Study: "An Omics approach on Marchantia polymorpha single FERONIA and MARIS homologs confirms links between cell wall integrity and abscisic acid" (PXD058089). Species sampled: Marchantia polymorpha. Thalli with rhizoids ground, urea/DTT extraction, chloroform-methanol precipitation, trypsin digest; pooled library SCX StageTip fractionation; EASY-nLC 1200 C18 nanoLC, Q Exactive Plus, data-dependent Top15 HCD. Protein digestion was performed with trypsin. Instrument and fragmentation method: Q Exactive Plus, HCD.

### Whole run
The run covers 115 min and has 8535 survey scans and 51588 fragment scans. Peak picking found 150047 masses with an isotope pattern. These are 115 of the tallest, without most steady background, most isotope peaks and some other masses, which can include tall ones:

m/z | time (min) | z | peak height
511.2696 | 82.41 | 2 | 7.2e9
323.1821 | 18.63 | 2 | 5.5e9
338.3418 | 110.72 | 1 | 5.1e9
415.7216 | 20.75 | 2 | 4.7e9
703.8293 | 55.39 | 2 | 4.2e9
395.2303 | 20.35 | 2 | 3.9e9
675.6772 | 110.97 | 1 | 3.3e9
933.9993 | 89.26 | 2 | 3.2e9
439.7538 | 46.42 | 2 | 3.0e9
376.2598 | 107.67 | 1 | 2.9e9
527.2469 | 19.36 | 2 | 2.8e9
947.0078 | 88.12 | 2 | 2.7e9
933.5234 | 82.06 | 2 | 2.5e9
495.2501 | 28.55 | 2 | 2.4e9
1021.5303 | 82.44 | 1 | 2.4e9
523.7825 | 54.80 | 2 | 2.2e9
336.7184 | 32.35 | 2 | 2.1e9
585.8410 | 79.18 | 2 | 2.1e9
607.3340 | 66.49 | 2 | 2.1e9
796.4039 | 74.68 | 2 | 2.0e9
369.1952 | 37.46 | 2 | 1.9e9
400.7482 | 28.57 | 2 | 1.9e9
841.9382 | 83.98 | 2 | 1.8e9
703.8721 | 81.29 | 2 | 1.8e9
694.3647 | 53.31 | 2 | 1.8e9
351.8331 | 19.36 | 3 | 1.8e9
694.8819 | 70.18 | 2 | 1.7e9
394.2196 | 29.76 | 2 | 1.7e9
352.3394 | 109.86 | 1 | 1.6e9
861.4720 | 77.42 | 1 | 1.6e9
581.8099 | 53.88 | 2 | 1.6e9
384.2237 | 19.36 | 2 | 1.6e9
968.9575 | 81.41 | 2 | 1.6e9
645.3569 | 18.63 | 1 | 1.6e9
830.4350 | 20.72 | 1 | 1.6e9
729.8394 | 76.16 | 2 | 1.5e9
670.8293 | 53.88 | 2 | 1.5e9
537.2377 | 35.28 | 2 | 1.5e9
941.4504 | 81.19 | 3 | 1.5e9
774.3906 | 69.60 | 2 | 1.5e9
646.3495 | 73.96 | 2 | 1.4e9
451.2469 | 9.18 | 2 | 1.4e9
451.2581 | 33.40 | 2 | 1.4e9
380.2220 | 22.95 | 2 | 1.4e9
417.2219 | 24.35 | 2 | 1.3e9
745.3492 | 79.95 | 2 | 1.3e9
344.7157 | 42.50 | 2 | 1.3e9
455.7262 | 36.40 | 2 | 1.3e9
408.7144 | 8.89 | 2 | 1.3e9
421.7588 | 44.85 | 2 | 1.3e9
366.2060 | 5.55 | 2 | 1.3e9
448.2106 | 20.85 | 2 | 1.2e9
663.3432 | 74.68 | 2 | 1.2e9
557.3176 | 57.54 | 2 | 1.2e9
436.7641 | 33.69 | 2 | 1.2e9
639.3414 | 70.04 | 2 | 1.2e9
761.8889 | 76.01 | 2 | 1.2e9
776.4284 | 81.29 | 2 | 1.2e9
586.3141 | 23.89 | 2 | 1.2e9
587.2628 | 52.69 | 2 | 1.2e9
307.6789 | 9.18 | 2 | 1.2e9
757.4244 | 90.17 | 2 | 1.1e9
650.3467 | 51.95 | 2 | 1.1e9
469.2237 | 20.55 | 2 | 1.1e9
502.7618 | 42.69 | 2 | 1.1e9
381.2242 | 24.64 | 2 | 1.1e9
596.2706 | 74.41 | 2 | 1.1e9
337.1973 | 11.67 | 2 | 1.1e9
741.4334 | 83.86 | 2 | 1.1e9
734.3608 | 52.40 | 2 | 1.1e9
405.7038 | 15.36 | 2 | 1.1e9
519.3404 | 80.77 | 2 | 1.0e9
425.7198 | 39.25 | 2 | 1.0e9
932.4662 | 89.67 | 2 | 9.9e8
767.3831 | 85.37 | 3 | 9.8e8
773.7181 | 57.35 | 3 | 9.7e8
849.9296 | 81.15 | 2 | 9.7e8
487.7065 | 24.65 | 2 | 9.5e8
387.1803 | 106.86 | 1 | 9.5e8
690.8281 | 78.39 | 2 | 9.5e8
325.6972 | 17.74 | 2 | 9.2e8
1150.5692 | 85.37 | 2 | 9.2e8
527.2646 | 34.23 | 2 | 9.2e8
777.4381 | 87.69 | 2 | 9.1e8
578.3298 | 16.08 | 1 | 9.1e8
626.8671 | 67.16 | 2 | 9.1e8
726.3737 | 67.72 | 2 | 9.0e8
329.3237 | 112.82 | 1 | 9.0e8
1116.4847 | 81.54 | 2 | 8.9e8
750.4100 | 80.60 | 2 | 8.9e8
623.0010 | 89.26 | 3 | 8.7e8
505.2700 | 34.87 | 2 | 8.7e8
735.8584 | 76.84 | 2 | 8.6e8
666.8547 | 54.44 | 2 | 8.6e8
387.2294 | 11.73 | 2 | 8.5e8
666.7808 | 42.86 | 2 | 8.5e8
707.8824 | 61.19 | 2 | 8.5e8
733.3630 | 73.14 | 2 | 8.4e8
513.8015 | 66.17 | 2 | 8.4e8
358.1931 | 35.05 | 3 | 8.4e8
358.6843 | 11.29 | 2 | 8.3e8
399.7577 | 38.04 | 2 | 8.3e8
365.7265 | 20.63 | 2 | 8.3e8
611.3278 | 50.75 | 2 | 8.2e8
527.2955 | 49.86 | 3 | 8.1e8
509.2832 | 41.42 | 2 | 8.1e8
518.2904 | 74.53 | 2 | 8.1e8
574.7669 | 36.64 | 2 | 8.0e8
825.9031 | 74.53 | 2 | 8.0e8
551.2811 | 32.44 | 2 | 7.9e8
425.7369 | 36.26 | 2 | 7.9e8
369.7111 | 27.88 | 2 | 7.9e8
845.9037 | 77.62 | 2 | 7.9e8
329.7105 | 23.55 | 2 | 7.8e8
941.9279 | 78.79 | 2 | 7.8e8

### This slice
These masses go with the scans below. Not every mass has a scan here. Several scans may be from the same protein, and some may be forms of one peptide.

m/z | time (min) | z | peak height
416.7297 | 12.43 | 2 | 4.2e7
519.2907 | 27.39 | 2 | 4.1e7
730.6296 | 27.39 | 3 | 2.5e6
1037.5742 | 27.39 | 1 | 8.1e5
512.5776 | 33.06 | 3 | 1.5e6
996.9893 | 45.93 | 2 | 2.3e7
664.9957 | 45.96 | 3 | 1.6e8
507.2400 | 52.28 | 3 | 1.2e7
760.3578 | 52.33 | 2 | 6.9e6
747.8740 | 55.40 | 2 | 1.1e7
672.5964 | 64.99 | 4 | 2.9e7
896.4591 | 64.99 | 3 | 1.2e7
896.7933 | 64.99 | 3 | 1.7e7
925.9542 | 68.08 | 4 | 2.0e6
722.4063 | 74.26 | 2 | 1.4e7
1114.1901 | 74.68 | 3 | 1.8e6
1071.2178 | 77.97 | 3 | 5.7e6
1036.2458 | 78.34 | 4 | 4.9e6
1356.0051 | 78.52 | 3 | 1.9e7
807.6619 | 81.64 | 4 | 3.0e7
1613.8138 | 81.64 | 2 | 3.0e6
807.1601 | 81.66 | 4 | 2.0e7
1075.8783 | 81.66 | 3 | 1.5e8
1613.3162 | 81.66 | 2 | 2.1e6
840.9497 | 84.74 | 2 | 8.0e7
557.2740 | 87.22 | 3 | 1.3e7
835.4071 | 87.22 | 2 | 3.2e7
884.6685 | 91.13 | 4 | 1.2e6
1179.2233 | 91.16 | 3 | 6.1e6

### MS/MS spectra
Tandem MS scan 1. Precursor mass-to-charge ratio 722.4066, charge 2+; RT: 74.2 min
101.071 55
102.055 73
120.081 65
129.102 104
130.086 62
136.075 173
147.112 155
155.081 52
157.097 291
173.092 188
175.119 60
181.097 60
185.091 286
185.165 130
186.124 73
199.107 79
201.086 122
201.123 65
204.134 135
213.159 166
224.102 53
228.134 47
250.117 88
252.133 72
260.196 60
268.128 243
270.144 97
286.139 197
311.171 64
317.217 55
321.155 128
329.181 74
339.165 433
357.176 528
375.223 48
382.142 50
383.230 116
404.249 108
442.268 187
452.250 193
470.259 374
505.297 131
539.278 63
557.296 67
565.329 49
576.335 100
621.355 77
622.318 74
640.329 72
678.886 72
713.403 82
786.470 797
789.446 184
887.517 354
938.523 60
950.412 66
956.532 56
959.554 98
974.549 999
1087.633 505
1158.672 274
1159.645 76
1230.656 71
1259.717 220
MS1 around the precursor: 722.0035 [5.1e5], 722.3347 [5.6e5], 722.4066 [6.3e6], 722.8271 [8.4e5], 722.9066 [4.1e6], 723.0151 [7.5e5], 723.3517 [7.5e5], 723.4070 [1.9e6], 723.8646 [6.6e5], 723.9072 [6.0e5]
Sequences that fit:
1. SPTALSTPLATSLGK (0.99)
Protein: Uncharacterized protein (MARPO_0081s0068, A0A2R6WKH0)
Fragment assignments: y10+ at 974.549, y8+ at 786.470, b4+ at 357.176, y11+ at 1087.633, b4-H2O+ at 339.165, b5+ at 470.259, y9+ at 887.517, a2+ at 157.097, b2+ at 185.091, y12+ at 1158.672, b3-H2O+ at 268.128, y13+ at 1259.717, b3+ at 286.139, b5-H2O+ at 452.250, int TA at 173.092, a5+ at 442.268, y1+ at 147.112, y2+ at 204.134, y5+ at 505.297, int PTAL at 383.230, y4+ at 404.249, y1-H2O+ at 129.102, y6+ at 576.335, int PTA at 270.144, precursor-H2O++ at 713.403, int PT at 199.107, y13-H2O++ at 621.355, a4+ at 329.181, y2-H2O+ at 186.124, int PTA-H2O at 252.133, b7-H2O+ at 640.329, y14++ at 678.886, b6+ at 557.296, int LS at 201.123, b6-H2O+ at 539.278, y1-NH3+ at 130.086, int PT-H2O at 181.097, y10-H2O+ at 956.532, y3+ at 317.217, int TA-H2O at 155.081

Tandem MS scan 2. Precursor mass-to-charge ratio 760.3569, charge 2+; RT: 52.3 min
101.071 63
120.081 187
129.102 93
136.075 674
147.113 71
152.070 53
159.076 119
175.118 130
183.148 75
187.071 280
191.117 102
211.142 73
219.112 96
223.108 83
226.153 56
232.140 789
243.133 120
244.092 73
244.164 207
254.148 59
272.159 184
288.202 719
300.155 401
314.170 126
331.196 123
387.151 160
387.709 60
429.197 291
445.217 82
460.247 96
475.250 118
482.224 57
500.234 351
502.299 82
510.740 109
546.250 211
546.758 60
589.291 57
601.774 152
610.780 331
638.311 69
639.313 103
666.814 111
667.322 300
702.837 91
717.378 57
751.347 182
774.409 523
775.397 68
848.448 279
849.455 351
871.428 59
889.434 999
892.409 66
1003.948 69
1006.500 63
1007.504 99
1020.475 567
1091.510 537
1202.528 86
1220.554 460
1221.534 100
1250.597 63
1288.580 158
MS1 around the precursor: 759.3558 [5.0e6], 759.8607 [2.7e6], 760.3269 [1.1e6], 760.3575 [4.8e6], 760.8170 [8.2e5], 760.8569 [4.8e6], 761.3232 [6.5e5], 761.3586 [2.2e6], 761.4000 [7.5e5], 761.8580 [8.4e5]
Sequences that fit:
1. DAIEAMN(+0.98)GKELDGR (0.99)
Protein: RRM domain-containing protein (AXG93_2227s1080, A0A176W0Y2)
Fragment assignments: y8+ at 889.434, y2+ at 232.140, y9+ at 1020.475, y10+ at 1091.510, y7+ at 774.409, y11+ at 1220.554, b3+ at 300.155, b5+ at 500.234, y11++ at 610.780, y12++ at 667.322, b4+ at 429.197, b2+ at 187.071, a3+ at 272.159, precursor-H2O++ at 751.347, y11-H2O++ at 601.774, y1+ at 175.118, int AIE at 314.170, int IE at 243.133, a2+ at 159.076, y9++ at 510.740, y4+ at 460.247, y13++ at 702.837, y8++ at 445.217, y7++ at 387.709, y8-H2O+ at 871.428, y5+ at 589.291, b5-H2O+ at 482.224

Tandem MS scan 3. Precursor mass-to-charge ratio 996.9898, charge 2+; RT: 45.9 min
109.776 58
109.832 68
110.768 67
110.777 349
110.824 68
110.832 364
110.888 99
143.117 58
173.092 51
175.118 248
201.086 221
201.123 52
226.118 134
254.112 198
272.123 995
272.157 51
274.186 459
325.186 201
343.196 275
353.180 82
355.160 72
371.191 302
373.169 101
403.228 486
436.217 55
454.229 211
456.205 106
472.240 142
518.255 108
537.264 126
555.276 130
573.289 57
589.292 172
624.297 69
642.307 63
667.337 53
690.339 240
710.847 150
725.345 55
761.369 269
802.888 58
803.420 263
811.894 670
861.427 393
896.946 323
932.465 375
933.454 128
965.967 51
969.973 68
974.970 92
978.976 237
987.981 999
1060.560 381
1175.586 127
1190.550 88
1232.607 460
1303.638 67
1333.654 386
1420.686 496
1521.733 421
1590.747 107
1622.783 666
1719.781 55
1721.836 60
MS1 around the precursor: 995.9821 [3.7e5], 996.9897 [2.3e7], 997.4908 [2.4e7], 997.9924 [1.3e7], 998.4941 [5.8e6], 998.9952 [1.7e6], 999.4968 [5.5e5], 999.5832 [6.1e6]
Sequences that fit:
1. EAAVTTSTGDKELTADEVR (0.99)
Protein: a variant or close relative of Uncharacterized protein (MARPO_0081s0068, A0A2R6WKH0)
Fragment assignments: precursor-H2O++ at 987.981, b3+ at 272.123, y15++ at 811.894, y15+ at 1622.783, y13+ at 1420.686, y3+ at 403.228, y11+ at 1232.607, y2+ at 274.186, y14+ at 1521.733, y16++ at 861.427, y12+ at 1333.654, y9+ at 1060.560, y8+ at 932.465, y17++ at 896.946, b4+ at 371.191, a4+ at 343.196, b8+ at 761.369, y7+ at 803.420, y1+ at 175.118, y6+ at 690.339, b2+ at 201.086, b5-H2O+ at 454.229, b3-H2O+ at 254.112, y5+ at 589.292, y13++ at 710.847, b5+ at 472.240, b6-H2O+ at 555.276, y10+ at 1175.586, y4+ at 518.255, b16+ at 1590.747, int DKE at 373.169, b12+ at 1190.550, b4-H2O+ at 353.180, int DKE-H2O at 355.160, b13+ at 1303.638, b7-H2O+ at 642.307, y16+ at 1721.836, y15-H2O++ at 802.888, b6+ at 573.289, b17+ at 1719.781, y12++ at 667.337, int VT at 201.123, a2+ at 173.092

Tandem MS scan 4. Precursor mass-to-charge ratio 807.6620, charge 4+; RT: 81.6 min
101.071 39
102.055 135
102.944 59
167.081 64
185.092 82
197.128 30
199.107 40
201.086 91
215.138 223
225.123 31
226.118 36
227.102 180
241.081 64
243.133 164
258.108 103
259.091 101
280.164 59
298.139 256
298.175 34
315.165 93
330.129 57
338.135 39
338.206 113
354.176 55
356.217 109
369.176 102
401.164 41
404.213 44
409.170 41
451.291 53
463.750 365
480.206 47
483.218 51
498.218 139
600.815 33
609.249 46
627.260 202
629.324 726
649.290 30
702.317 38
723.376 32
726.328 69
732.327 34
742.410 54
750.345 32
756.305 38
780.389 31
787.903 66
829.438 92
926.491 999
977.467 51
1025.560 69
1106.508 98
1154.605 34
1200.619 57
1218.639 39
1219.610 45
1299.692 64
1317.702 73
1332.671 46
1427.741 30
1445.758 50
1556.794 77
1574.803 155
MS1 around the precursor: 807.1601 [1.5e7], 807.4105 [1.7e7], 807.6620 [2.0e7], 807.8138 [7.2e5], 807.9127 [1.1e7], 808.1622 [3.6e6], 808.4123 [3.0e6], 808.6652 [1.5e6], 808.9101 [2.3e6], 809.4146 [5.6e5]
Sequences that fit:
1. EIILPAHVEDTVQEPEAAEEVPSIPQQEK with an M+2 precursor (0.90)
Protein: a variant or close relative of Uncharacterized protein (MARPO_0081s0068, A0A2R6WKH0)
Fragment assignments: y8+ at 926.491, y5+ at 629.324, y8++ at 463.750, int PEA at 298.139, a2+ at 215.138, int PEAAEE at 627.260, int EP at 227.102, b2+ at 243.133, b14+ at 1574.803, int PEAAE at 498.218, a1+ at 102.055, b3-H2O+ at 338.206, b3+ at 356.217, int QE at 258.108, int PEAA at 369.176, int EE at 259.091, y5++ at 315.165, y7+ at 829.438, int EA at 201.086, int PS at 185.092, b14-H2O+ at 1556.794, b12+ at 1317.702, y9+ at 1025.560, b14++ at 787.903, int EE-H2O at 241.081, int PS-H2O at 167.081, b12-H2O+ at 1299.692, int PSI-H2O at 280.164, b11-H2O+ at 1200.619, int AEE at 330.129, int PQQ at 354.176, y6+ at 742.410, b4-H2O+ at 451.291, int PQQE at 483.218, b13+ at 1445.758, y3+ at 404.213, int EAAE at 401.164, int EP-CO at 199.107, b11+ at 1218.639, imm. Q at 101.071, int PQ at 226.118, int PSI at 298.175, y10+ at 1154.605, b11-H2O++ at 600.815, b2-H2O+ at 225.123, int VP at 197.128, int PAHVED at 649.290, b13-H2O+ at 1427.741

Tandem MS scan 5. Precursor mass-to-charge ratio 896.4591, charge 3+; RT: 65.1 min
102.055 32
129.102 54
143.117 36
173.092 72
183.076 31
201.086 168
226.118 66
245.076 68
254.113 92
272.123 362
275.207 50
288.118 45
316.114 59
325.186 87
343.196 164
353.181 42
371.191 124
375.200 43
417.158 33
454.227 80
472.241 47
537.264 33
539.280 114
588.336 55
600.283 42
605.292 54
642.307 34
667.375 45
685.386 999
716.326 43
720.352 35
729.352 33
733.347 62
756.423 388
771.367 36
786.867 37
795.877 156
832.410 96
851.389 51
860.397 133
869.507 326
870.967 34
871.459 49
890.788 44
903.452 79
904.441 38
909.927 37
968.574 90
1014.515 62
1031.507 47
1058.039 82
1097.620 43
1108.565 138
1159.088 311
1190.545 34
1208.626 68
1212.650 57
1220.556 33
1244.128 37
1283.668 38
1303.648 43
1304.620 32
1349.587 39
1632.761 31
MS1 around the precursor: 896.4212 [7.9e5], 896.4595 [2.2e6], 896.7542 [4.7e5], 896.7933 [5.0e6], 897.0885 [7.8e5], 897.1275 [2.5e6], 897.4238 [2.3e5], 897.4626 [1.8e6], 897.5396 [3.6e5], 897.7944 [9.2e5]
Sequences that fit:
1. EAAVTTSTADKDLTADEVLAPPSEKK (0.99)
Protein: a variant or close relative of Uncharacterized protein (MARPO_0081s0068, A0A2R6WKH0)
Fragment assignments: y6+ at 685.386, y7+ at 756.423, b3+ at 272.123, y8+ at 869.507, y22++ at 1159.088, b2+ at 201.086, y6++ at 343.196, b16++ at 795.877, y21++ at 1108.565, b17++ at 860.397, b4+ at 371.191, int PPSEK at 539.280, b9+ at 832.410, b3-H2O+ at 254.113, y9+ at 968.574, y20++ at 1058.039, b5-H2O+ at 454.227, a2+ at 173.092, y23++ at 1208.626, int DE at 245.076, y19++ at 1014.515, int ADE at 316.114, y11+ at 1212.650, y5+ at 588.336, y1-H2O+ at 129.102, b17-H2O++ at 851.389, y2+ at 275.207, b5+ at 472.241, int TAD at 288.118, y6-H2O+ at 667.375, precursor-NH3+++ at 890.788, y10+ at 1097.620, b13+ at 1303.648, b4-H2O+ at 353.181, y12+ at 1283.668, b16-H2O++ at 786.867, b18++ at 909.927, y24++ at 1244.128, y16++ at 870.967, b7-H2O+ at 642.307, b12+ at 1190.545, int TADE at 417.158, b15-H2O++ at 729.352, a1+ at 102.055, b2-H2O+ at 183.076
Likely interfering peptide: KQANTNNVAEEAAEDAQAVQTEGNGK (3+), giving y4+ at 375.200, y7+ at 733.347, b7+ at 771.367, y9+ at 903.452, y10+ at 1031.507

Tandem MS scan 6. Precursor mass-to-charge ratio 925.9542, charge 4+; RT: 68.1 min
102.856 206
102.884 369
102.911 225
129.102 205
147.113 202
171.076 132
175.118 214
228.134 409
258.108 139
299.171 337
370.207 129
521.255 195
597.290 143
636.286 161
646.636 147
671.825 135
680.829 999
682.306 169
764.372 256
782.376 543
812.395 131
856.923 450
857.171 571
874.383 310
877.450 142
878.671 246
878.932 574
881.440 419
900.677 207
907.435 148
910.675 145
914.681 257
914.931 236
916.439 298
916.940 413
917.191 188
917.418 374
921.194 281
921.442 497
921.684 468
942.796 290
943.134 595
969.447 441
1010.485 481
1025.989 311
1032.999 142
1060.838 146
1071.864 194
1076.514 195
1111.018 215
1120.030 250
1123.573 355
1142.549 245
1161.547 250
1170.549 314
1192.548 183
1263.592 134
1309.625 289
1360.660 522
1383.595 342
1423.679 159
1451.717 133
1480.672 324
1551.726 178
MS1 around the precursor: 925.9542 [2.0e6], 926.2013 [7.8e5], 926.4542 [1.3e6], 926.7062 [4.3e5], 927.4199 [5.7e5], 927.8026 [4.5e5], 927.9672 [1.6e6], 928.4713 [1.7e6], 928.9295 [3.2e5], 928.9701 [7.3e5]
Sequences that fit:
1. TSSPDEKEPEVIRPQEDITSTPAGEEIKDEASSK with an M+1 precursor (0.90)
Protein: a variant or close relative of Uncharacterized protein (MARPO_0081s0068, A0A2R6WKH0)
Fragment assignments: y13++ at 680.829, y26+++ iso1 at 943.134, y13+ at 1360.660, precursor-NH3++++ at 921.442, b17++ at 969.447, b21++ at 1170.549, b18++ at 1025.989, b8+ at 874.383, y26+++ at 942.796, precursor-H2O++++ at 921.194, y7+ at 764.372, b20++ at 1120.030, b21-H2O++ at 1161.547, y32++++ at 878.671, b20-H2O++ at 1111.018, y1-H2O+ at 129.102, y1+ at 147.113, b19++ at 1076.514, y5+ at 521.255, y11+ at 1192.548, y6+ at 636.286, b17+++ at 646.636, y8+ at 877.450, b3-H2O+ at 258.108, y13-H2O++ at 671.825, y12+ at 1263.592, b2-H2O+ at 171.076

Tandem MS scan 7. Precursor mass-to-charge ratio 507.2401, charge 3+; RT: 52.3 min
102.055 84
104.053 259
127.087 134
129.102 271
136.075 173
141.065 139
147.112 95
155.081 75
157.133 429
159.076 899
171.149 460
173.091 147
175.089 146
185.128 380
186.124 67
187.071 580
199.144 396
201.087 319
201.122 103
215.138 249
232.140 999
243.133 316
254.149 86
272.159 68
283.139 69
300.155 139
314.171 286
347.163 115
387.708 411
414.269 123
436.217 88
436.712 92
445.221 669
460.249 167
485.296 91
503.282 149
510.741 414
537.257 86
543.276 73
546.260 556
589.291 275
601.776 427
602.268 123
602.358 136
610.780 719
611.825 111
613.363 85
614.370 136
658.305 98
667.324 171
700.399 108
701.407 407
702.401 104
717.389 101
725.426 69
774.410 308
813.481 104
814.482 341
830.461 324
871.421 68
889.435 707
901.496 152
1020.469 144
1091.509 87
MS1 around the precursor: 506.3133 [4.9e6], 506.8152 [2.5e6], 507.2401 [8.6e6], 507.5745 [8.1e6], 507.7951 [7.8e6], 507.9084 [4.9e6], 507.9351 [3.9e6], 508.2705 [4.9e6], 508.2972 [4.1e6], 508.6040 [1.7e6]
Same neutral mass as scan 2, at another charge and at about the same time. Recurring here: scan 2's y7++, y8+, y8++, y9+, y9++, y10+, y11++ and y12++.
Sequences that fit:
1. DAIEAMN(+0.98)GKELDGR (0.99)
Protein: RRM domain-containing protein (AXG93_2227s1080, A0A176W0Y2)
Fragment assignments: y2+ at 232.140, a2+ at 159.076, y11++ at 610.780, y8+ at 889.435, y8++ at 445.221, b2+ at 187.071, y10++ at 546.260, int AI-CO at 157.133, y11-H2O++ at 601.776, y9++ at 510.741, y7++ at 387.708, int AI at 185.128, int EA at 201.087, int IE at 243.133, y7+ at 774.410, int AIE at 314.171, y5+ at 589.291, imm. M at 104.053, int IE-CO at 215.138, y12++ at 667.324, y4+ at 460.249, int EA-CO at 173.091, y9+ at 1020.469, b3+ at 300.155, y11-NH3++ at 602.268, y3+ at 347.163, y6+ at 717.389, y8-NH3++ at 436.712, y8-H2O++ at 436.217, y10+ at 1091.509, y10-H2O++ at 537.257, imm. E at 102.055, y8-H2O+ at 871.421, a3+ at 272.159, int GK at 186.124

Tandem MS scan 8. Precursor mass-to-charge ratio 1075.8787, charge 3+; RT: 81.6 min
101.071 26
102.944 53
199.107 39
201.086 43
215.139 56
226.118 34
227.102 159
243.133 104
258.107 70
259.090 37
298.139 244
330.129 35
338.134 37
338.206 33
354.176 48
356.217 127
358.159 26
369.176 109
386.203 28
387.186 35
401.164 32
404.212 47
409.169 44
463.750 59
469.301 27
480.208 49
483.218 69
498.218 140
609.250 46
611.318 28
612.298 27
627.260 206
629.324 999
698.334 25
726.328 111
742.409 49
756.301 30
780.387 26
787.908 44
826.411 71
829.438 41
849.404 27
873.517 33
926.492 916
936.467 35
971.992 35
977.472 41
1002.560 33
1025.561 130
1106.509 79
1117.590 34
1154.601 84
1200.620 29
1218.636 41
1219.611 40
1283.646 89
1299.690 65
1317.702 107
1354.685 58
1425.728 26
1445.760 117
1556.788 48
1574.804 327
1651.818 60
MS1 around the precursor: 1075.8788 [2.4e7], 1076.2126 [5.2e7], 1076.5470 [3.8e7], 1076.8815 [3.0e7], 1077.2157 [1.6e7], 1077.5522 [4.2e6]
Sequences that fit:
1. EIILPAHVEDTVQEPEAAEEVPSIPQQEK (0.99)
Protein: a variant or close relative of Uncharacterized protein (MARPO_0081s0068, A0A2R6WKH0)
Fragment assignments: y5+ at 629.324, y8+ at 926.492, b14+ at 1574.804, int PEA at 298.139, int PEAAEE at 627.260, int EP at 227.102, int PEAAE at 498.218, y9+ at 1025.561, b3+ at 356.217, b13+ at 1445.760, int PEAA at 369.176, b12+ at 1317.702, b2+ at 243.133, y11+ at 1283.646, y10+ at 1154.601, y15++ at 826.411, int QE at 258.107, int PQQE at 483.218, b12-H2O+ at 1299.690, y15+ at 1651.818, y8++ at 463.750, y12+ at 1354.685, a2+ at 215.139, y6+ at 742.409, int PQQ at 354.176, b14-H2O+ at 1556.788, y3+ at 404.212, b14++ at 787.908, int EA at 201.086, b11+ at 1218.636, y7+ at 829.438, int EP-CO at 199.107, int EE at 259.090, y3-NH3+ at 387.186, int AEE at 330.129, b18++ at 971.992, b17++ at 936.467, int PQ at 226.118, b10+ at 1117.590, b9+ at 1002.560, b3-H2O+ at 338.206, b8+ at 873.517, int EAAE at 401.164, b11-H2O+ at 1200.620, y3-H2O+ at 386.203, y5-H2O+ at 611.318, y5-NH3+ at 612.298, b4+ at 469.301, y13+ at 1425.728, imm. Q at 101.071, int EEV at 358.159

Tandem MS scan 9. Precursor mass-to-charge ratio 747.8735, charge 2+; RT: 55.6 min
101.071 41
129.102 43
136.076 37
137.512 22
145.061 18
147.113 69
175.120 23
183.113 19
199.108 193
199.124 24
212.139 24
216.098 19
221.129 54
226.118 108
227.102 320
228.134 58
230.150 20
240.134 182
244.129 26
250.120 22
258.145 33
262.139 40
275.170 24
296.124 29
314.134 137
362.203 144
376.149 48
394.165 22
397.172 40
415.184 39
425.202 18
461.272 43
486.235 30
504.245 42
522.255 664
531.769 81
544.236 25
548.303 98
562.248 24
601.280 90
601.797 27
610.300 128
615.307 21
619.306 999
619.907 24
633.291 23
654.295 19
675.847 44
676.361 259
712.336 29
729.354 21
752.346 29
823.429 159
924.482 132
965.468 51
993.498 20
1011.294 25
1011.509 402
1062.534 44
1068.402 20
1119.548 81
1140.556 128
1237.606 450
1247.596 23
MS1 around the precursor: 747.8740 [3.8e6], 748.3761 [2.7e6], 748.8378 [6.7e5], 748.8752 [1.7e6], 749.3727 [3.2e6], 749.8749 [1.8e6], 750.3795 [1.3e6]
Sequences that fit:
1. GSIPESTFGASVSQK (0.99)
Protein: Uncharacterized protein (MARPO_0081s0068, A0A2R6WKH0)
Fragment assignments: y12++ at 619.306, y12+ at 1237.606, y10+ at 1011.509, int PE at 227.102, y7+ at 676.361, int PE-CO at 199.108, b3-H2O+ at 240.134, y8+ at 823.429, y3+ at 362.203, int PES at 314.134, y9+ at 924.482, y11+ at 1140.556, y12-H2O++ at 610.300, y5+ at 548.303, y1+ at 147.113, y13++ at 675.847, y4+ at 461.272, y1-H2O+ at 129.102, imm. Q at 101.071, int PEST at 415.184, b3+ at 258.145, int PES-H2O at 296.124, y2+ at 275.170, int PESTF at 562.248, y10-H2O+ at 993.498, a3+ at 230.150, int SQ at 216.098, b2+ at 145.061

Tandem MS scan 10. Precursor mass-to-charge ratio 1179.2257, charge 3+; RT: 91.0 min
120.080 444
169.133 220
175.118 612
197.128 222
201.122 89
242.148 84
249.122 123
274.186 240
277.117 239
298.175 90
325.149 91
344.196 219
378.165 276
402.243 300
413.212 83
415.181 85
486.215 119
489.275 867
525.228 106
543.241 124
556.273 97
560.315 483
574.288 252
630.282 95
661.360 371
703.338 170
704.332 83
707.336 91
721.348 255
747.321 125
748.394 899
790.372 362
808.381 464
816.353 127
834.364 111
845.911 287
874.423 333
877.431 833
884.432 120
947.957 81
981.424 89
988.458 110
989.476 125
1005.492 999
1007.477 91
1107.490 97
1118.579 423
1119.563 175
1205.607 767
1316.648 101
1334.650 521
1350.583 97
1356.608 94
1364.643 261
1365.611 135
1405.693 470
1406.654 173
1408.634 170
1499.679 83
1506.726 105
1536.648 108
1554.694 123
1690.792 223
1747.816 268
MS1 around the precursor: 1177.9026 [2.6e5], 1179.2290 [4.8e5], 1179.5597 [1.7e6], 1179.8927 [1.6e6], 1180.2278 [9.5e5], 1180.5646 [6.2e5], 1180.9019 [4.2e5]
Sequences that fit:
1. FETPVFSPTTDQGFSFGPSTAESLQESTASQVR (0.99)
Protein: Uncharacterized protein (MARPO_0081s0068, A0A2R6WKH0)
Fragment assignments: y9+ at 1005.492, y7+ at 748.394, y4+ at 489.275, y8+ at 877.431, y11+ at 1205.607, y1+ at 175.118, y12+ at 1334.650, y5+ at 560.315, y13+ at 1405.693, b7+ at 808.381, imm. F at 120.080, y10+ at 1118.579, y6+ at 661.360, b7-H2O+ at 790.372, y17++ at 874.423, y3+ at 402.243, y16++ at 845.911, b3+ at 378.165, y17+ at 1747.816, y26++ at 1364.643, b6+ at 721.348, b5+ at 574.288, y2+ at 274.186, b2+ at 277.117, y16+ at 1690.792, int PV at 197.128, int PV-CO at 169.133, int PVF at 344.196, y13++ at 703.338, int PTTDQ at 543.241, a2+ at 249.122, b14+ at 1554.694, int PSTAE at 486.215, b9-H2O+ at 988.458, y14+ at 1506.726, y12-H2O+ at 1316.648, b5-H2O+ at 556.273, int TPV at 298.175, int SL at 201.122, int PTTD at 415.181, int LQ at 242.148, y18++ at 947.957

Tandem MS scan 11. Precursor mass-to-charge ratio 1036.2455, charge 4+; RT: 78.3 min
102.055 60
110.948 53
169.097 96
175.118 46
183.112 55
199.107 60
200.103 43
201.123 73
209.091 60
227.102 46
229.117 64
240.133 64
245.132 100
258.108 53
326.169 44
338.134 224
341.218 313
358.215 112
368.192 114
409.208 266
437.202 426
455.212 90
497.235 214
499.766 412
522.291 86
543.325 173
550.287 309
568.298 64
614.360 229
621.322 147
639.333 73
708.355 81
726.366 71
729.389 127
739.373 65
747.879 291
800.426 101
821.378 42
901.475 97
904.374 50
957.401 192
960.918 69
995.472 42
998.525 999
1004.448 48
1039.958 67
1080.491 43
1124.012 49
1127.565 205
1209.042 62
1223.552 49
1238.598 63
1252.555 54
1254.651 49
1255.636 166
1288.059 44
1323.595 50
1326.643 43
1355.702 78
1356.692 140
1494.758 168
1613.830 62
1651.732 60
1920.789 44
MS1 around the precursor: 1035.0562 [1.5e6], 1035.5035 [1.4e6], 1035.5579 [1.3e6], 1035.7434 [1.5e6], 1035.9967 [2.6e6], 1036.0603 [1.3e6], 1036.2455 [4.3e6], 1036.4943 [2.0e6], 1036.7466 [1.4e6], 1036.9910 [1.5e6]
Sequences that fit:
1. EPEVIASPATPDEQHDEKDTDDILPAAQEPTADAPALSR with an M+2 precursor (0.90)
Protein: a variant or close relative of Uncharacterized protein (MARPO_0081s0068, A0A2R6WKH0)
Fragment assignments: y10+ at 998.525, b4-H2O+ at 437.202, y10++ at 499.766, b5-H2O+ at 550.287, y15++ at 747.879, y6+ at 614.360, b3-H2O+ at 338.134, int PAAQE at 497.235, y11+ at 1127.565, y5+ at 543.325, y15+ at 1494.758, y12+ at 1255.636, b6-H2O+ at 621.322, y7+ at 729.389, int PAAQ at 368.192, y8+ at 800.426, y9+ at 901.475, int PA at 169.097, b4+ at 455.212, b7-H2O+ at 708.355, int LS at 201.123, b6+ at 639.333, b7+ at 726.366, y15-NH3++ at 739.373, int EV at 229.117, int PAA at 240.133, b5+ at 568.298, y12-NH3+ at 1238.598, b2-H2O+ at 209.091, a1+ at 102.055, a2+ at 199.107, int LS-H2O at 183.112, int EQ at 258.108, b24++ at 1323.595, y1+ at 175.118, b2+ at 227.102, int PEV at 326.169, b30+++ at 1080.491, int AQ at 200.103

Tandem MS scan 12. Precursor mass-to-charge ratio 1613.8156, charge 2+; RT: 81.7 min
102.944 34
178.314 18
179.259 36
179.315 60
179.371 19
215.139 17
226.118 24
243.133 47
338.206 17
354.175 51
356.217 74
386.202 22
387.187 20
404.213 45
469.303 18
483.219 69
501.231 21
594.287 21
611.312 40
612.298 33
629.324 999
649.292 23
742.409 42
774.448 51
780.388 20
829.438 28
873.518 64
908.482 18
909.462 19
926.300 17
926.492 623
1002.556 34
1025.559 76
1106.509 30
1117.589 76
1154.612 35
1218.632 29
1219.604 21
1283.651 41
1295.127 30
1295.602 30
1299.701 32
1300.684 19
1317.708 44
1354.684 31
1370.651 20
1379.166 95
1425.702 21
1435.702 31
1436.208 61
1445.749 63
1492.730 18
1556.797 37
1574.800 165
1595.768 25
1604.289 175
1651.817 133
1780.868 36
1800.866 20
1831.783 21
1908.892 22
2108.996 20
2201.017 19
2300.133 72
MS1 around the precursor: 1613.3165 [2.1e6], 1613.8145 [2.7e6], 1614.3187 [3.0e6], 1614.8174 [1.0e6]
Sequences that fit:
1. EIILPAHVEDTVQEPEAAEEVPSIPQQEK with an M+1 precursor (0.99)
Protein: a variant or close relative of Uncharacterized protein (MARPO_0081s0068, A0A2R6WKH0)
Fragment assignments: y5+ at 629.324, y8+ at 926.492, precursor-H2O++ at 1604.289, b14+ at 1574.800, y15+ at 1651.817, y25++ at 1379.166, y9+ at 1025.559, b10+ at 1117.589, b3+ at 356.217, b21+ at 2300.133, int PQQE at 483.219, b8+ at 873.518, b13+ at 1445.749, y26++ iso1 at 1436.208, b7+ at 774.448, int PQQ at 354.175, b2+ at 243.133, y3+ at 404.213, b12+ at 1317.708, y6+ at 742.409, y11+ at 1283.651, y5-H2O+ at 611.312, b14-H2O+ at 1556.797, y16+ at 1780.868, y10+ at 1154.612, b9+ at 1002.556, y5-NH3+ at 612.298, b12-H2O+ at 1299.701, y12+ at 1354.684, y26++ at 1435.702, y23++ at 1295.127, b11+ at 1218.632, y7+ at 829.438, int PQ at 226.118, int PAHVED at 649.292, y3-H2O+ at 386.202, y17+ at 1908.892, y13+ at 1425.702, y3-NH3+ at 387.187, y25-NH3++ at 1370.651, y8-NH3+ at 909.462, b4+ at 469.303, y8-H2O+ at 908.482, b3-H2O+ at 338.206, a2+ at 215.139

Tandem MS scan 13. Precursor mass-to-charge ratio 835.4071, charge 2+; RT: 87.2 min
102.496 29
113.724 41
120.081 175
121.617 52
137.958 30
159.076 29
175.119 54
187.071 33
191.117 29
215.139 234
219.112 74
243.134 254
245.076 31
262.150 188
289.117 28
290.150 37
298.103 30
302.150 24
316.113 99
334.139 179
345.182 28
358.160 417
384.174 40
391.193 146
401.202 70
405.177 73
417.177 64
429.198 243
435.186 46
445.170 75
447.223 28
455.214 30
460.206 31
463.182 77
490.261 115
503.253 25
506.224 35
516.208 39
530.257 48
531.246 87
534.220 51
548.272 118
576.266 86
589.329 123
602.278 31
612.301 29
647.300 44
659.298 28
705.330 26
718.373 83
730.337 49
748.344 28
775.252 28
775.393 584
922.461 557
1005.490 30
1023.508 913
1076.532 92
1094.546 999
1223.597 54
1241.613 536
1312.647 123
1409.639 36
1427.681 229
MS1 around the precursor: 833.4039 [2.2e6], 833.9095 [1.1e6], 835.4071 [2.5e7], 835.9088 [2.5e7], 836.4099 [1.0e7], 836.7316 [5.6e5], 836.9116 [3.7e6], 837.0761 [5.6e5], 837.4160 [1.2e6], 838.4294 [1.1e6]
Sequences that fit:
1. LEDAFATFGEVVESR (0.99)
Protein: RRM domain-containing protein (AXG93_2227s1080, A0A176W0Y2)
Fragment assignments: y10+ at 1094.546, y9+ at 1023.508, y7+ at 775.393, y8+ at 922.461, y11+ at 1241.613, b3+ at 358.160, b2+ at 243.134, b4+ at 429.198, a2+ at 215.139, y13+ at 1427.681, y2+ at 262.150, int DAF at 334.139, imm. F at 120.081, y3+ at 391.193, y5+ at 589.329, y12+ at 1312.647, a5+ at 548.272, y4+ at 490.261, int EDA at 316.113, y10-H2O+ at 1076.532, b5+ at 576.266, y6+ at 718.373, int EDAF at 463.182, int AF at 219.112, int DAFA at 405.177, a4+ at 401.202, y11-H2O+ at 1223.597, y1+ at 175.119, b7-H2O+ at 730.337, int TFGE at 435.186, b6+ at 647.300, int AFA at 290.150, int DA at 187.071, int ED at 245.076, int EDA-H2O at 298.103, y9-H2O+ at 1005.490, int AF-CO at 191.117, y11-H2O++ at 612.301, int DA-CO at 159.076, b7+ at 748.344, y13-H2O++ at 705.330, y9-H2O++ at 503.253

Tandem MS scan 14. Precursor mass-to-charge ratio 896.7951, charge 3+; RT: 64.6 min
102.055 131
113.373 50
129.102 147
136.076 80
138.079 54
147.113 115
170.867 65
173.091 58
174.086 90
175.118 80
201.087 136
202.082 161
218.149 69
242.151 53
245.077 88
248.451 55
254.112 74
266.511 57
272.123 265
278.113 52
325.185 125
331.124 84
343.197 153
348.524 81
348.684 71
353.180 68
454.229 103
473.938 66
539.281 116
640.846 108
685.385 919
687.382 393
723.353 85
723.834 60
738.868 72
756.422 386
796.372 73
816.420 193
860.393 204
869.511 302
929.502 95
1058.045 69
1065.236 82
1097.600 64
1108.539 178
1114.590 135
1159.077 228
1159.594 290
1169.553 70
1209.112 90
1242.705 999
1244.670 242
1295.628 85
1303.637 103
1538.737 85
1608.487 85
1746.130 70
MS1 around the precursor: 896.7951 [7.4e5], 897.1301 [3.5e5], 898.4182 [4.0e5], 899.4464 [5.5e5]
Sequences that fit:
1. EAAVTTSTADKDLTADEVLAPPSEKK with an M+1 precursor (0.90)
Protein: a variant or close relative of Uncharacterized protein (MARPO_0081s0068, A0A2R6WKH0)
Fragment assignments: y6+ at 685.385, y7+ at 756.422, y8+ at 869.511, b3+ at 272.123, y22++ at 1159.077, b17++ at 860.393, y6++ at 343.197, y1-H2O+ at 129.102, b2+ at 201.087, a1+ at 102.055, int PPSEK at 539.281, y1+ at 147.113, b5-H2O+ at 454.229, b13+ at 1303.637, b3-H2O+ at 254.112, y20++ at 1058.045, b4-H2O+ at 353.180, a2+ at 173.091, int AAV at 242.151

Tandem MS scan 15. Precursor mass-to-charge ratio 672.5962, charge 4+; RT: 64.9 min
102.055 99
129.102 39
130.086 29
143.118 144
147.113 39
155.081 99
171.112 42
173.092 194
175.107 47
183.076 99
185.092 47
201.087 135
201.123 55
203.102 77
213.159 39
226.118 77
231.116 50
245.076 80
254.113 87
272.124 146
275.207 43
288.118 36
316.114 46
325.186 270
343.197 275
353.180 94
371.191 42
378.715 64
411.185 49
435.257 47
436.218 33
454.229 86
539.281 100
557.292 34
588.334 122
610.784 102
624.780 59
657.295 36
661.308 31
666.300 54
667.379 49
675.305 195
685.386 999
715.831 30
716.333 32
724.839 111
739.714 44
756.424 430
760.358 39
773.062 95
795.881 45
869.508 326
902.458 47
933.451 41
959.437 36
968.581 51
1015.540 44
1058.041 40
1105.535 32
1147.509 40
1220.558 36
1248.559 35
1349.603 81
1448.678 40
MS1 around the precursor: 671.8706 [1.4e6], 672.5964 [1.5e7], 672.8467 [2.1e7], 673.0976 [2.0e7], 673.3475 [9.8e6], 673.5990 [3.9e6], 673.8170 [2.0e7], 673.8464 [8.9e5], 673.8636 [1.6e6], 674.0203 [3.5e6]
The same neutral mass as scan 5, at another charge and at about the same time. Recurring here: that scan's y2+, y5+, y6+, y6++, y7+, y8+, y9+ and y20++.
Sequences that fit:
1. EAAVTTSTADKDLTADEVLAPPSEKK (0.90)
Protein: a variant or close relative of Uncharacterized protein (MARPO_0081s0068, A0A2R6WKH0)
Fragment assignments: y6+ at 685.386, y7+ at 756.424, y8+ at 869.508, y6++ at 343.197, a2+ at 173.092, b3+ at 272.124, int AV-CO at 143.118, b2+ at 201.087, y5+ at 588.334, int PPSEK at 539.281, a1+ at 102.055, b2-H2O+ at 183.076, y22+++ at 773.062, b4-H2O+ at 353.180, b3-H2O+ at 254.113, b5-H2O+ at 454.229, int DE at 245.076, int TT at 203.102, y7++ at 378.715, int VT at 201.123, y9+ at 968.581, y6-H2O+ at 667.379, int PPSE at 411.185, y8++ at 435.257, int TT-CO at 175.107, int PS at 185.092, int ADE at 316.114, b16++ at 795.881, y2+ at 275.207, int AV at 171.112, b4+ at 371.191, y20++ at 1058.041, int VL at 213.159, y1-H2O+ at 129.102, y1+ at 147.113, int TAD at 288.118, y1-NH3+ at 130.086

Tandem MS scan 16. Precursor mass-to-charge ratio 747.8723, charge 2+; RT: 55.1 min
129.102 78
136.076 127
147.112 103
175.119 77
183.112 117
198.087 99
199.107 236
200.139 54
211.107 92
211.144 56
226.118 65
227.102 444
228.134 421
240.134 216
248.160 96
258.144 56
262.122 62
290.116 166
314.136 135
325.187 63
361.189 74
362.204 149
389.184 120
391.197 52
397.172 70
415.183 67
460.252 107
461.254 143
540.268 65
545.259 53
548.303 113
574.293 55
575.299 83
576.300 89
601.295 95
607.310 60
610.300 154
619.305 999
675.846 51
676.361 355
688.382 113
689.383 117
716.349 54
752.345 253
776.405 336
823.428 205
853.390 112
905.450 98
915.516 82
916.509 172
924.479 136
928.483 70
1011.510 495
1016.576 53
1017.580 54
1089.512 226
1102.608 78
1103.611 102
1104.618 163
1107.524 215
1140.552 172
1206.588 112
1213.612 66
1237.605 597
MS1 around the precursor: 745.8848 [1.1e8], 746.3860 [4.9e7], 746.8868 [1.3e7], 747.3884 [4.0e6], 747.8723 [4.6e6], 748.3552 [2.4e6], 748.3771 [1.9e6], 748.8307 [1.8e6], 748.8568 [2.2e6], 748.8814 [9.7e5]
Same precursor as scan 9. Shared peaks include that scan's y7+, y8+, y9+, y10+, y11+, y12+, y12++ and y13++.
Sequences that fit:
1. GSIPESTFGASVSQK (0.99)
Protein: Uncharacterized protein (MARPO_0081s0068, A0A2R6WKH0)
Fragment assignments: y12++ at 619.305, y12+ at 1237.605, y10+ at 1011.510, y7+ at 676.361, b3-H2O+ at 240.134, y8+ at 823.428, y11+ at 1140.552, y12-H2O++ at 610.300, y3+ at 362.204, y9+ at 924.479, int PES at 314.136, y5+ at 548.303, y1+ at 147.112, y1-H2O+ at 129.102, int PEST at 415.183, b3+ at 258.144, y13++ at 675.846

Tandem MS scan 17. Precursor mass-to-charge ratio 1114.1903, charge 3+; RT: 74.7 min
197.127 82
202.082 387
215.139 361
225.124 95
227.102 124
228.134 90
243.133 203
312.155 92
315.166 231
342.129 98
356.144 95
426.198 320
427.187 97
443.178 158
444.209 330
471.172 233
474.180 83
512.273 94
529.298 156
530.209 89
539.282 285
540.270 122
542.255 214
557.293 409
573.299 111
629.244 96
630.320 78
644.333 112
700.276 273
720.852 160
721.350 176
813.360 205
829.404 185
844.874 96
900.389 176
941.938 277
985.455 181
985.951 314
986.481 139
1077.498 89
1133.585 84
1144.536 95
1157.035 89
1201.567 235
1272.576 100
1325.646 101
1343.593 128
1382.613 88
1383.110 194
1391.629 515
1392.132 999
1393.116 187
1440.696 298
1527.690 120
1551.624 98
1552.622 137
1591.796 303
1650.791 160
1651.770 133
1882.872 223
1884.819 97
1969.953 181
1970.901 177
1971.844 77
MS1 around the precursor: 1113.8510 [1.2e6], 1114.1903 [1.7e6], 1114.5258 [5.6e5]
Sequences that fit:
1. EISNLPEDESAAISPEESPAAGSEVSSIHEEK with an M+2 precursor (0.90)
Protein: a variant or close relative of Uncharacterized protein (MARPO_0081s0068, A0A2R6WKH0)
Fragment assignments: y27++ iso1 at 1392.132, y27++ at 1391.629, b5+ at 557.293, int SN at 202.082, a2+ at 215.139, b4+ at 444.209, b4-H2O+ at 426.198, y19++ iso1 at 985.951, y14+ at 1440.696, b5-H2O+ at 539.282, y18++ at 941.938, y11+ at 1201.567, int PEDE at 471.172, int ISN at 315.166, y18+ at 1882.872, y4+ at 542.255, b2+ at 243.133, y27-NH3++ at 1383.110, y7+ at 829.404, y19++ at 985.455, y14++ iso1 at 721.350, y14++ at 720.852, int SPEE at 443.178, a5+ at 529.298, int PE at 227.102, b5-NH3+ at 540.270, int PED at 342.129, b4-NH3+ at 427.187, int PEDESA at 629.244, int PEE at 356.144, b2-H2O+ at 225.124, y10+ at 1144.536, b3-H2O+ at 312.155, int NL at 228.134, y27-H2O++ at 1382.613

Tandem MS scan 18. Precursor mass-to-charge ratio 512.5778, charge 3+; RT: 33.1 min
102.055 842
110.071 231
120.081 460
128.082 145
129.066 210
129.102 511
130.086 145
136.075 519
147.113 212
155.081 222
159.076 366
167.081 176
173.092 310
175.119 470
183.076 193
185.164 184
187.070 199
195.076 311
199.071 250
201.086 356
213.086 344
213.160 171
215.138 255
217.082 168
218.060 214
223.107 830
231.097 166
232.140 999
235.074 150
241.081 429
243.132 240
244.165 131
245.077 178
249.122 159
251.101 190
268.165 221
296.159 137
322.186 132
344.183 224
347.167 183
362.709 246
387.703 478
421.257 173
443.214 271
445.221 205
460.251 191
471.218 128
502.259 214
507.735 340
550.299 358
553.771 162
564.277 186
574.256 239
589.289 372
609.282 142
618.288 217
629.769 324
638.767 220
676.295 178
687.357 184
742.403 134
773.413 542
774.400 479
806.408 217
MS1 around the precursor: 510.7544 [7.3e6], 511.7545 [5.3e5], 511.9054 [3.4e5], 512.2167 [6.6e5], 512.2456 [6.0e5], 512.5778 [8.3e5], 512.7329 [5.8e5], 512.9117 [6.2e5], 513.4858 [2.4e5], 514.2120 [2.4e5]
Sequences that fit:
1. DAIEAM(+15.99)NGKELDGR with an M+1 precursor (0.98)
Protein: RRM domain-containing protein (AXG93_2227s1080, A0A176W0Y2)
Fragment assignments: y2+ at 232.140, imm. E at 102.055, y7+ at 774.400, y7++ at 387.703, y1+ at 175.119, y5+ at 589.289, a2+ at 159.076, y11++ at 618.288, b2+ at 187.070, y4+ at 460.251, y3+ at 347.167, y10++ at 553.771, y11-H2O++ at 609.282

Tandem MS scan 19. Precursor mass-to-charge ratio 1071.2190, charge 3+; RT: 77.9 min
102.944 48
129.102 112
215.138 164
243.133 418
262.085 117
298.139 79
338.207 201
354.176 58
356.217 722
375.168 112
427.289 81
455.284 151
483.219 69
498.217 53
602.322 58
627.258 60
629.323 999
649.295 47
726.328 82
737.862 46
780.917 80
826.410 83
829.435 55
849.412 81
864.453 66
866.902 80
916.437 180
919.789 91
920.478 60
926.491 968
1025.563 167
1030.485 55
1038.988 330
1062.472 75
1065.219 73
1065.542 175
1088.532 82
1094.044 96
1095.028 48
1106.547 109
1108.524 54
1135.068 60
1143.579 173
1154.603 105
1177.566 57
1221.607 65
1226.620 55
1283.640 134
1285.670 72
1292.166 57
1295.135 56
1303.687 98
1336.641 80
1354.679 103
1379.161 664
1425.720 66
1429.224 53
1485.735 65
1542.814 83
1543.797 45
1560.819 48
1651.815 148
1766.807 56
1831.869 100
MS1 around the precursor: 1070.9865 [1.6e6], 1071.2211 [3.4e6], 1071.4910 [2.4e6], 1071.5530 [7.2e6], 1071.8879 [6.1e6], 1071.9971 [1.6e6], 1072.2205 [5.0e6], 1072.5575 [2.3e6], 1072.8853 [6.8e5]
Sequences that fit:
1. EILVPAHVEDTVKEPEAAEEVPSIPQQEK (0.99)
Protein: a variant or close relative of Uncharacterized protein (MARPO_0081s0068, A0A2R6WKH0)
Fragment assignments: y5+ at 629.323, y8+ at 926.491, b3+ at 356.217, b2+ at 243.133, b3-H2O+ at 338.207, precursor-NH3+++ at 1065.542, b21++ at 1143.579, y9+ at 1025.563, a2+ at 215.138, b4+ at 455.284, y15+ at 1651.815, y11+ at 1283.640, y1-H2O+ at 129.102, y10+ at 1154.603, y12+ at 1354.679, b12+ at 1303.687, b20++ at 1094.044, b14-H2O+ at 1542.814, y15++ at 826.410, a4+ at 427.289, b14++ at 780.917, int PEA at 298.139, precursor-H2O+++ at 1065.219, b12-H2O+ at 1285.670, int PQQE at 483.219, y13+ at 1425.720, int PEAAEE at 627.258, b17-H2O++ at 920.478, b21-NH3++ at 1135.068, int PQQ at 354.176, b24++ at 1292.166, y23++ at 1295.135, y22++ at 1226.620, y7+ at 829.435, int PEAAE at 498.217, b14+ at 1560.819, int PAHVED at 649.295, b14-NH3+ at 1543.797

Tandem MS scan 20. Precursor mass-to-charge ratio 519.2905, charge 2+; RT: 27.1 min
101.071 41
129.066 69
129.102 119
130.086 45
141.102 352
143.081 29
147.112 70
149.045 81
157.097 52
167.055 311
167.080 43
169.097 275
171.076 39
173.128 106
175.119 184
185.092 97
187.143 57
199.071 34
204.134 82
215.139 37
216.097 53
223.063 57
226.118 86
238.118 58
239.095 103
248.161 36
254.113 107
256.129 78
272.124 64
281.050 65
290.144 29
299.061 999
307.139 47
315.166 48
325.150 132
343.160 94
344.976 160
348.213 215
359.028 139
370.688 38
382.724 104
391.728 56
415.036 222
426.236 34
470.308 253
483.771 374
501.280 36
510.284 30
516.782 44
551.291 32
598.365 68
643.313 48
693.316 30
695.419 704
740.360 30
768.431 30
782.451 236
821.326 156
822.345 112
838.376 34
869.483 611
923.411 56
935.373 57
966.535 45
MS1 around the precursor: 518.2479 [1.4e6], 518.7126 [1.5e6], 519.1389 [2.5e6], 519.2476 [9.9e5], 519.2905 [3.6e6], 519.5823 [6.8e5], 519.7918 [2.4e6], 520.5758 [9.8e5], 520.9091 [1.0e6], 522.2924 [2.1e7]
Sequences that fit:
1. APSSPQPVVR (0.99)
Protein: Uncharacterized protein (MARPO_0081s0068, A0A2R6WKH0)
Fragment assignments: y6+ at 695.419, y8+ at 869.483, y9++ at 483.771, a2+ at 141.102, b2+ at 169.097, y4+ at 470.308, y7+ at 782.451, y6++ at 348.213, y1+ at 175.119, b4-H2O+ at 325.150, int PSS-H2O at 254.113, y7-H2O++ at 382.724, int PS at 185.092, b4+ at 343.160, int PQ at 226.118, b3+ at 256.129, y5+ at 598.365, int PSS at 272.124, b3-H2O+ at 238.118, y7++ at 391.728, int PS-CO at 157.097, a4+ at 315.166, y9+ at 966.535, int PS-H2O at 167.080, imm. Q at 101.071, y8-H2O++ at 426.236, precursor-H2O++ at 510.284

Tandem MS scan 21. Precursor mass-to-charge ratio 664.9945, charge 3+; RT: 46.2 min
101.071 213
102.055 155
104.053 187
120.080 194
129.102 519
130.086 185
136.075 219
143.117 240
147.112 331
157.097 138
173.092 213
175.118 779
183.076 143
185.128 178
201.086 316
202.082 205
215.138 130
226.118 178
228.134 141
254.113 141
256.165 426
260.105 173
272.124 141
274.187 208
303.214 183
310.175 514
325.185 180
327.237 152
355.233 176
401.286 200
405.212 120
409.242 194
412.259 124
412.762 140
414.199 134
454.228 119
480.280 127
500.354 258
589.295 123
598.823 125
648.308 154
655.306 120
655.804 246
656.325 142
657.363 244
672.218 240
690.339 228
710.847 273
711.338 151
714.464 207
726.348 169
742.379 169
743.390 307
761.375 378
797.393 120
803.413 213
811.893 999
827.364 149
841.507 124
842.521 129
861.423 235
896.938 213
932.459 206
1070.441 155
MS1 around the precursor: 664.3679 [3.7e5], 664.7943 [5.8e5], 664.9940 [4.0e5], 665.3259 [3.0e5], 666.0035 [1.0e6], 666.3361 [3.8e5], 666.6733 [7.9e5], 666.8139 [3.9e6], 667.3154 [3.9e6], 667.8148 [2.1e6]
The same neutral mass as scan 3, at another charge and at about the same time. The peaks in common include scan 3's y5+, y6+, y7+, y8+, y13++, y15++, y16++ and y17++.
Sequences that fit:
1. EAAVTTSTGDKELTADEVR (0.99)
Protein: a variant or close relative of Uncharacterized protein (MARPO_0081s0068, A0A2R6WKH0)
Fragment assignments: y15++ at 811.893, y1+ at 175.118, b8+ at 761.375, b2+ at 201.086, y13++ at 710.847, y16++ at 861.423, y6+ at 690.339, a2+ at 173.092, y17++ at 896.938, y7+ at 803.413, y2+ at 274.187, y8+ at 932.459, a1+ at 102.055, b2-H2O+ at 183.076, b3+ at 272.124, b3-H2O+ at 254.113, y5+ at 589.295, b5-H2O+ at 454.228

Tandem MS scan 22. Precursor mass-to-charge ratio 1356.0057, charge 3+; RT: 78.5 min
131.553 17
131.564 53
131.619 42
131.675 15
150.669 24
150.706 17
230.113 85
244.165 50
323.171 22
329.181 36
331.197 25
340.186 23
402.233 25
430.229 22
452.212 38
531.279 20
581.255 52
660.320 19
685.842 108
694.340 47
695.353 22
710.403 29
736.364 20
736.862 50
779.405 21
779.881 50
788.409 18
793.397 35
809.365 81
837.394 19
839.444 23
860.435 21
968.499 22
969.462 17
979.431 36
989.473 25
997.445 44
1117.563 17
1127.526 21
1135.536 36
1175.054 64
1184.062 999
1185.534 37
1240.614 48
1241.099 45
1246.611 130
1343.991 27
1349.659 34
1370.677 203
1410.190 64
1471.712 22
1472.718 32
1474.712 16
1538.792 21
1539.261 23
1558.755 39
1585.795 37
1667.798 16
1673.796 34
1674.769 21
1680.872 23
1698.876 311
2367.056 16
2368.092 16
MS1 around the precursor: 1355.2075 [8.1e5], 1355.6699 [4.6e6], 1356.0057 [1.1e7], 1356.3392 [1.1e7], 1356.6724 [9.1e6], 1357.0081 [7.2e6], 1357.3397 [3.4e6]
Sequences that fit:
1. TQVTSTLEEKEPEIIPPQEEIDSTPGGEEIKEEASPK with an M+1 precursor (0.99)
Protein: a variant or close relative of Uncharacterized protein (MARPO_0081s0068, A0A2R6WKH0)
Fragment assignments: y22++ at 1184.062, b15+ at 1698.876, y13+ at 1370.677, b11+ at 1246.611, y13++ at 685.842, b2+ at 230.113, y26++ at 1410.190, y22-H2O++ at 1175.054, int PPQEE at 581.255, y2+ at 244.165, y15++ at 779.881, b13++ at 736.862, y23++ at 1240.614, int PPQEEI at 694.340, y15+ at 1558.755, int PPQE at 452.212, b14+ at 1585.795, b3+ at 329.181, y21++ at 1135.536, b14++ at 793.397, precursor-H2O+++ at 1349.659, y16+ at 1673.796, b13+ at 1472.718, y4+ at 402.233, b9+ at 989.473, y3+ at 331.197, int PEI at 340.186, b15-H2O+ at 1680.872, b4+ at 430.229, y14+ at 1471.712, int PPQ at 323.171, b8+ at 860.435, y14++ at 736.364, y5+ at 531.279, y16++ at 837.394, y6+ at 660.320, y7+ at 788.409, b10+ at 1117.563, y30++ at 1667.798, y27++ at 1474.712

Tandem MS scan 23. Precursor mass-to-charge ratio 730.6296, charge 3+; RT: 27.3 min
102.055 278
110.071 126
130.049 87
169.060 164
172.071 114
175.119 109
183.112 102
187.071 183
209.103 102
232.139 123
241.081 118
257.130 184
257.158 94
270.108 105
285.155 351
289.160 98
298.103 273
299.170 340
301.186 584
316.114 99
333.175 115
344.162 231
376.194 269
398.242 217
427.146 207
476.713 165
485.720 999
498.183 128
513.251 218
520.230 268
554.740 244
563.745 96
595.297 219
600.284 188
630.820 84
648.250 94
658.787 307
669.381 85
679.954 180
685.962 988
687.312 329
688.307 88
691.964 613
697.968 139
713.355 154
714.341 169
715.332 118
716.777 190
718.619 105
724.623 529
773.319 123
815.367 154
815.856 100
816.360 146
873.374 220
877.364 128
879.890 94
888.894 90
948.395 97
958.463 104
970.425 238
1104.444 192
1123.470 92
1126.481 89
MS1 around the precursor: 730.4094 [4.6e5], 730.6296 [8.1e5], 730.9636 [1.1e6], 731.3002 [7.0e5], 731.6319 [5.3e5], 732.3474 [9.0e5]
Sequences that fit:
1. EGEEAELHASS(+79.97)PGESSHSGGR (0.95)
Protein: Uncharacterized protein (MARPO_0081s0068, A0A2R6WKH0)
Fragment assignments: y10++ at 485.720, precursor-H2O+++ at 724.623, y7+ at 687.312, a1+ at 102.055, b3-H2O+ at 298.103, y4+ at 376.194, y11-H3PO4++ at 520.230, y10+ at 970.425, y7++ at 344.162, y9+ at 873.374, y5+ at 513.251, b4-H2O+ at 427.146, y14++ at 716.777, y6+ at 600.284, y5++ at 257.130, b2+ at 187.071, y10-H2O++ at 476.713, b2-H2O+ at 169.060, y8+ at 816.360, precursor-H3PO4+++ at 697.968, b8-H2O+ at 877.364, b5-H2O+ at 498.183, imm. H at 110.071, y15++ at 773.319, y2+ at 232.139, y1+ at 175.119, int HA at 209.103, b3+ at 316.114, y3+ at 289.160, b9-H2O+ at 948.395, y12-H3PO4++ at 563.745, y13++ at 648.250, y18-H3PO4++ at 888.894, y12-H3PO4+ at 1126.481

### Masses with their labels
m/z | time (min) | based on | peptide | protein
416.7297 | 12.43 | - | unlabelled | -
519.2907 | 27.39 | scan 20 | APSSPQPVVR | Uncharacterized protein (A0A2R6WKH0)
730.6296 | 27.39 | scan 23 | EGEEAELHASS(+79.97)PGESSHSGGR | Uncharacterized protein (A0A2R6WKH0)
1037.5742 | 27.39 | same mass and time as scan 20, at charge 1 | APSSPQPVVR | Uncharacterized protein (A0A2R6WKH0)
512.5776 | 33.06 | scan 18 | DAIEAM(+15.99)NGKELDGR with an M+1 precursor | RRM domain-containing protein (A0A176W0Y2)
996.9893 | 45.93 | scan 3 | EAAVTTSTGDKELTADEVR | a variant or close relative of Uncharacterized protein (A0A2R6WKH0)
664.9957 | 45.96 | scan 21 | EAAVTTSTGDKELTADEVR | a variant or close relative of Uncharacterized protein (A0A2R6WKH0)
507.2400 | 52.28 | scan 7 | DAIEAMN(+0.98)GKELDGR | RRM domain-containing protein (A0A176W0Y2)
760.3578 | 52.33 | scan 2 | DAIEAMN(+0.98)GKELDGR | RRM domain-containing protein (A0A176W0Y2)
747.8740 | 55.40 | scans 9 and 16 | GSIPESTFGASVSQK | Uncharacterized protein (A0A2R6WKH0)
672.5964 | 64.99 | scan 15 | EAAVTTSTADKDLTADEVLAPPSEKK | a variant or close relative of Uncharacterized protein (A0A2R6WKH0)
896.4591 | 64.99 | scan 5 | EAAVTTSTADKDLTADEVLAPPSEKK | a variant or close relative of Uncharacterized protein (A0A2R6WKH0)
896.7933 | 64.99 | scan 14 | EAAVTTSTADKDLTADEVLAPPSEKK with an M+1 precursor | a variant or close relative of Uncharacterized protein (A0A2R6WKH0)
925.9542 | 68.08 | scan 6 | TSSPDEKEPEVIRPQEDITSTPAGEEIKDEASSK with an M+1 precursor | a variant or close relative of Uncharacterized protein (A0A2R6WKH0)
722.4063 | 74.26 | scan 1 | SPTALSTPLATSLGK | Uncharacterized protein (A0A2R6WKH0)
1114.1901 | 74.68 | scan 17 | EISNLPEDESAAISPEESPAAGSEVSSIHEEK with an M+2 precursor | a variant or close relative of Uncharacterized protein (A0A2R6WKH0)
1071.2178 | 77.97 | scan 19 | EILVPAHVEDTVKEPEAAEEVPSIPQQEK | a variant or close relative of Uncharacterized protein (A0A2R6WKH0)
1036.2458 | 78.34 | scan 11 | EPEVIASPATPDEQHDEKDTDDILPAAQEPTADAPALSR with an M+2 precursor | a variant or close relative of Uncharacterized protein (A0A2R6WKH0)
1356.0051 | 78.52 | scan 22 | TQVTSTLEEKEPEIIPPQEEIDSTPGGEEIKEEASPK with an M+1 precursor | a variant or close relative of Uncharacterized protein (A0A2R6WKH0)
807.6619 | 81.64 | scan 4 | EIILPAHVEDTVQEPEAAEEVPSIPQQEK with an M+2 precursor | a variant or close relative of Uncharacterized protein (A0A2R6WKH0)
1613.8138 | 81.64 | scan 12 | EIILPAHVEDTVQEPEAAEEVPSIPQQEK with an M+1 precursor | a variant or close relative of Uncharacterized protein (A0A2R6WKH0)
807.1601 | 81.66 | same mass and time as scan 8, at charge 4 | EIILPAHVEDTVQEPEAAEEVPSIPQQEK | a variant or close relative of Uncharacterized protein (A0A2R6WKH0)
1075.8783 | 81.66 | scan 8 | EIILPAHVEDTVQEPEAAEEVPSIPQQEK | a variant or close relative of Uncharacterized protein (A0A2R6WKH0)
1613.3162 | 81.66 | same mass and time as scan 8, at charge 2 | EIILPAHVEDTVQEPEAAEEVPSIPQQEK | a variant or close relative of Uncharacterized protein (A0A2R6WKH0)
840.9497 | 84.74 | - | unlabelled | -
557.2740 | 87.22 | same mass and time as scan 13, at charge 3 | LEDAFATFGEVVESR | RRM domain-containing protein (A0A176W0Y2)
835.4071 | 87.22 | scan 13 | LEDAFATFGEVVESR | RRM domain-containing protein (A0A176W0Y2)
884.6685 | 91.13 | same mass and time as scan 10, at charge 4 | FETPVFSPTTDQGFSFGPSTAESLQESTASQVR | Uncharacterized protein (A0A2R6WKH0)
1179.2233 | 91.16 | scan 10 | FETPVFSPTTDQGFSFGPSTAESLQESTASQVR | Uncharacterized protein (A0A2R6WKH0)

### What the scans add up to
- Scans 1, 3, 4, 5, 6, 8, 9, 10, 11, 12, 14, 15, 16, 17, 19, 20, 21, 22 and 23: 13 peptides of Uncharacterized protein (MARPO_0081s0068, A0A2R6WKH0) or of its close relatives.
- Scans 2, 7, 13 and 18: 2 peptides of RRM domain-containing protein (AXG93_2227s1080, A0A176W0Y2). These scans cover residues 97-111 and 137-150 of its 226 residues.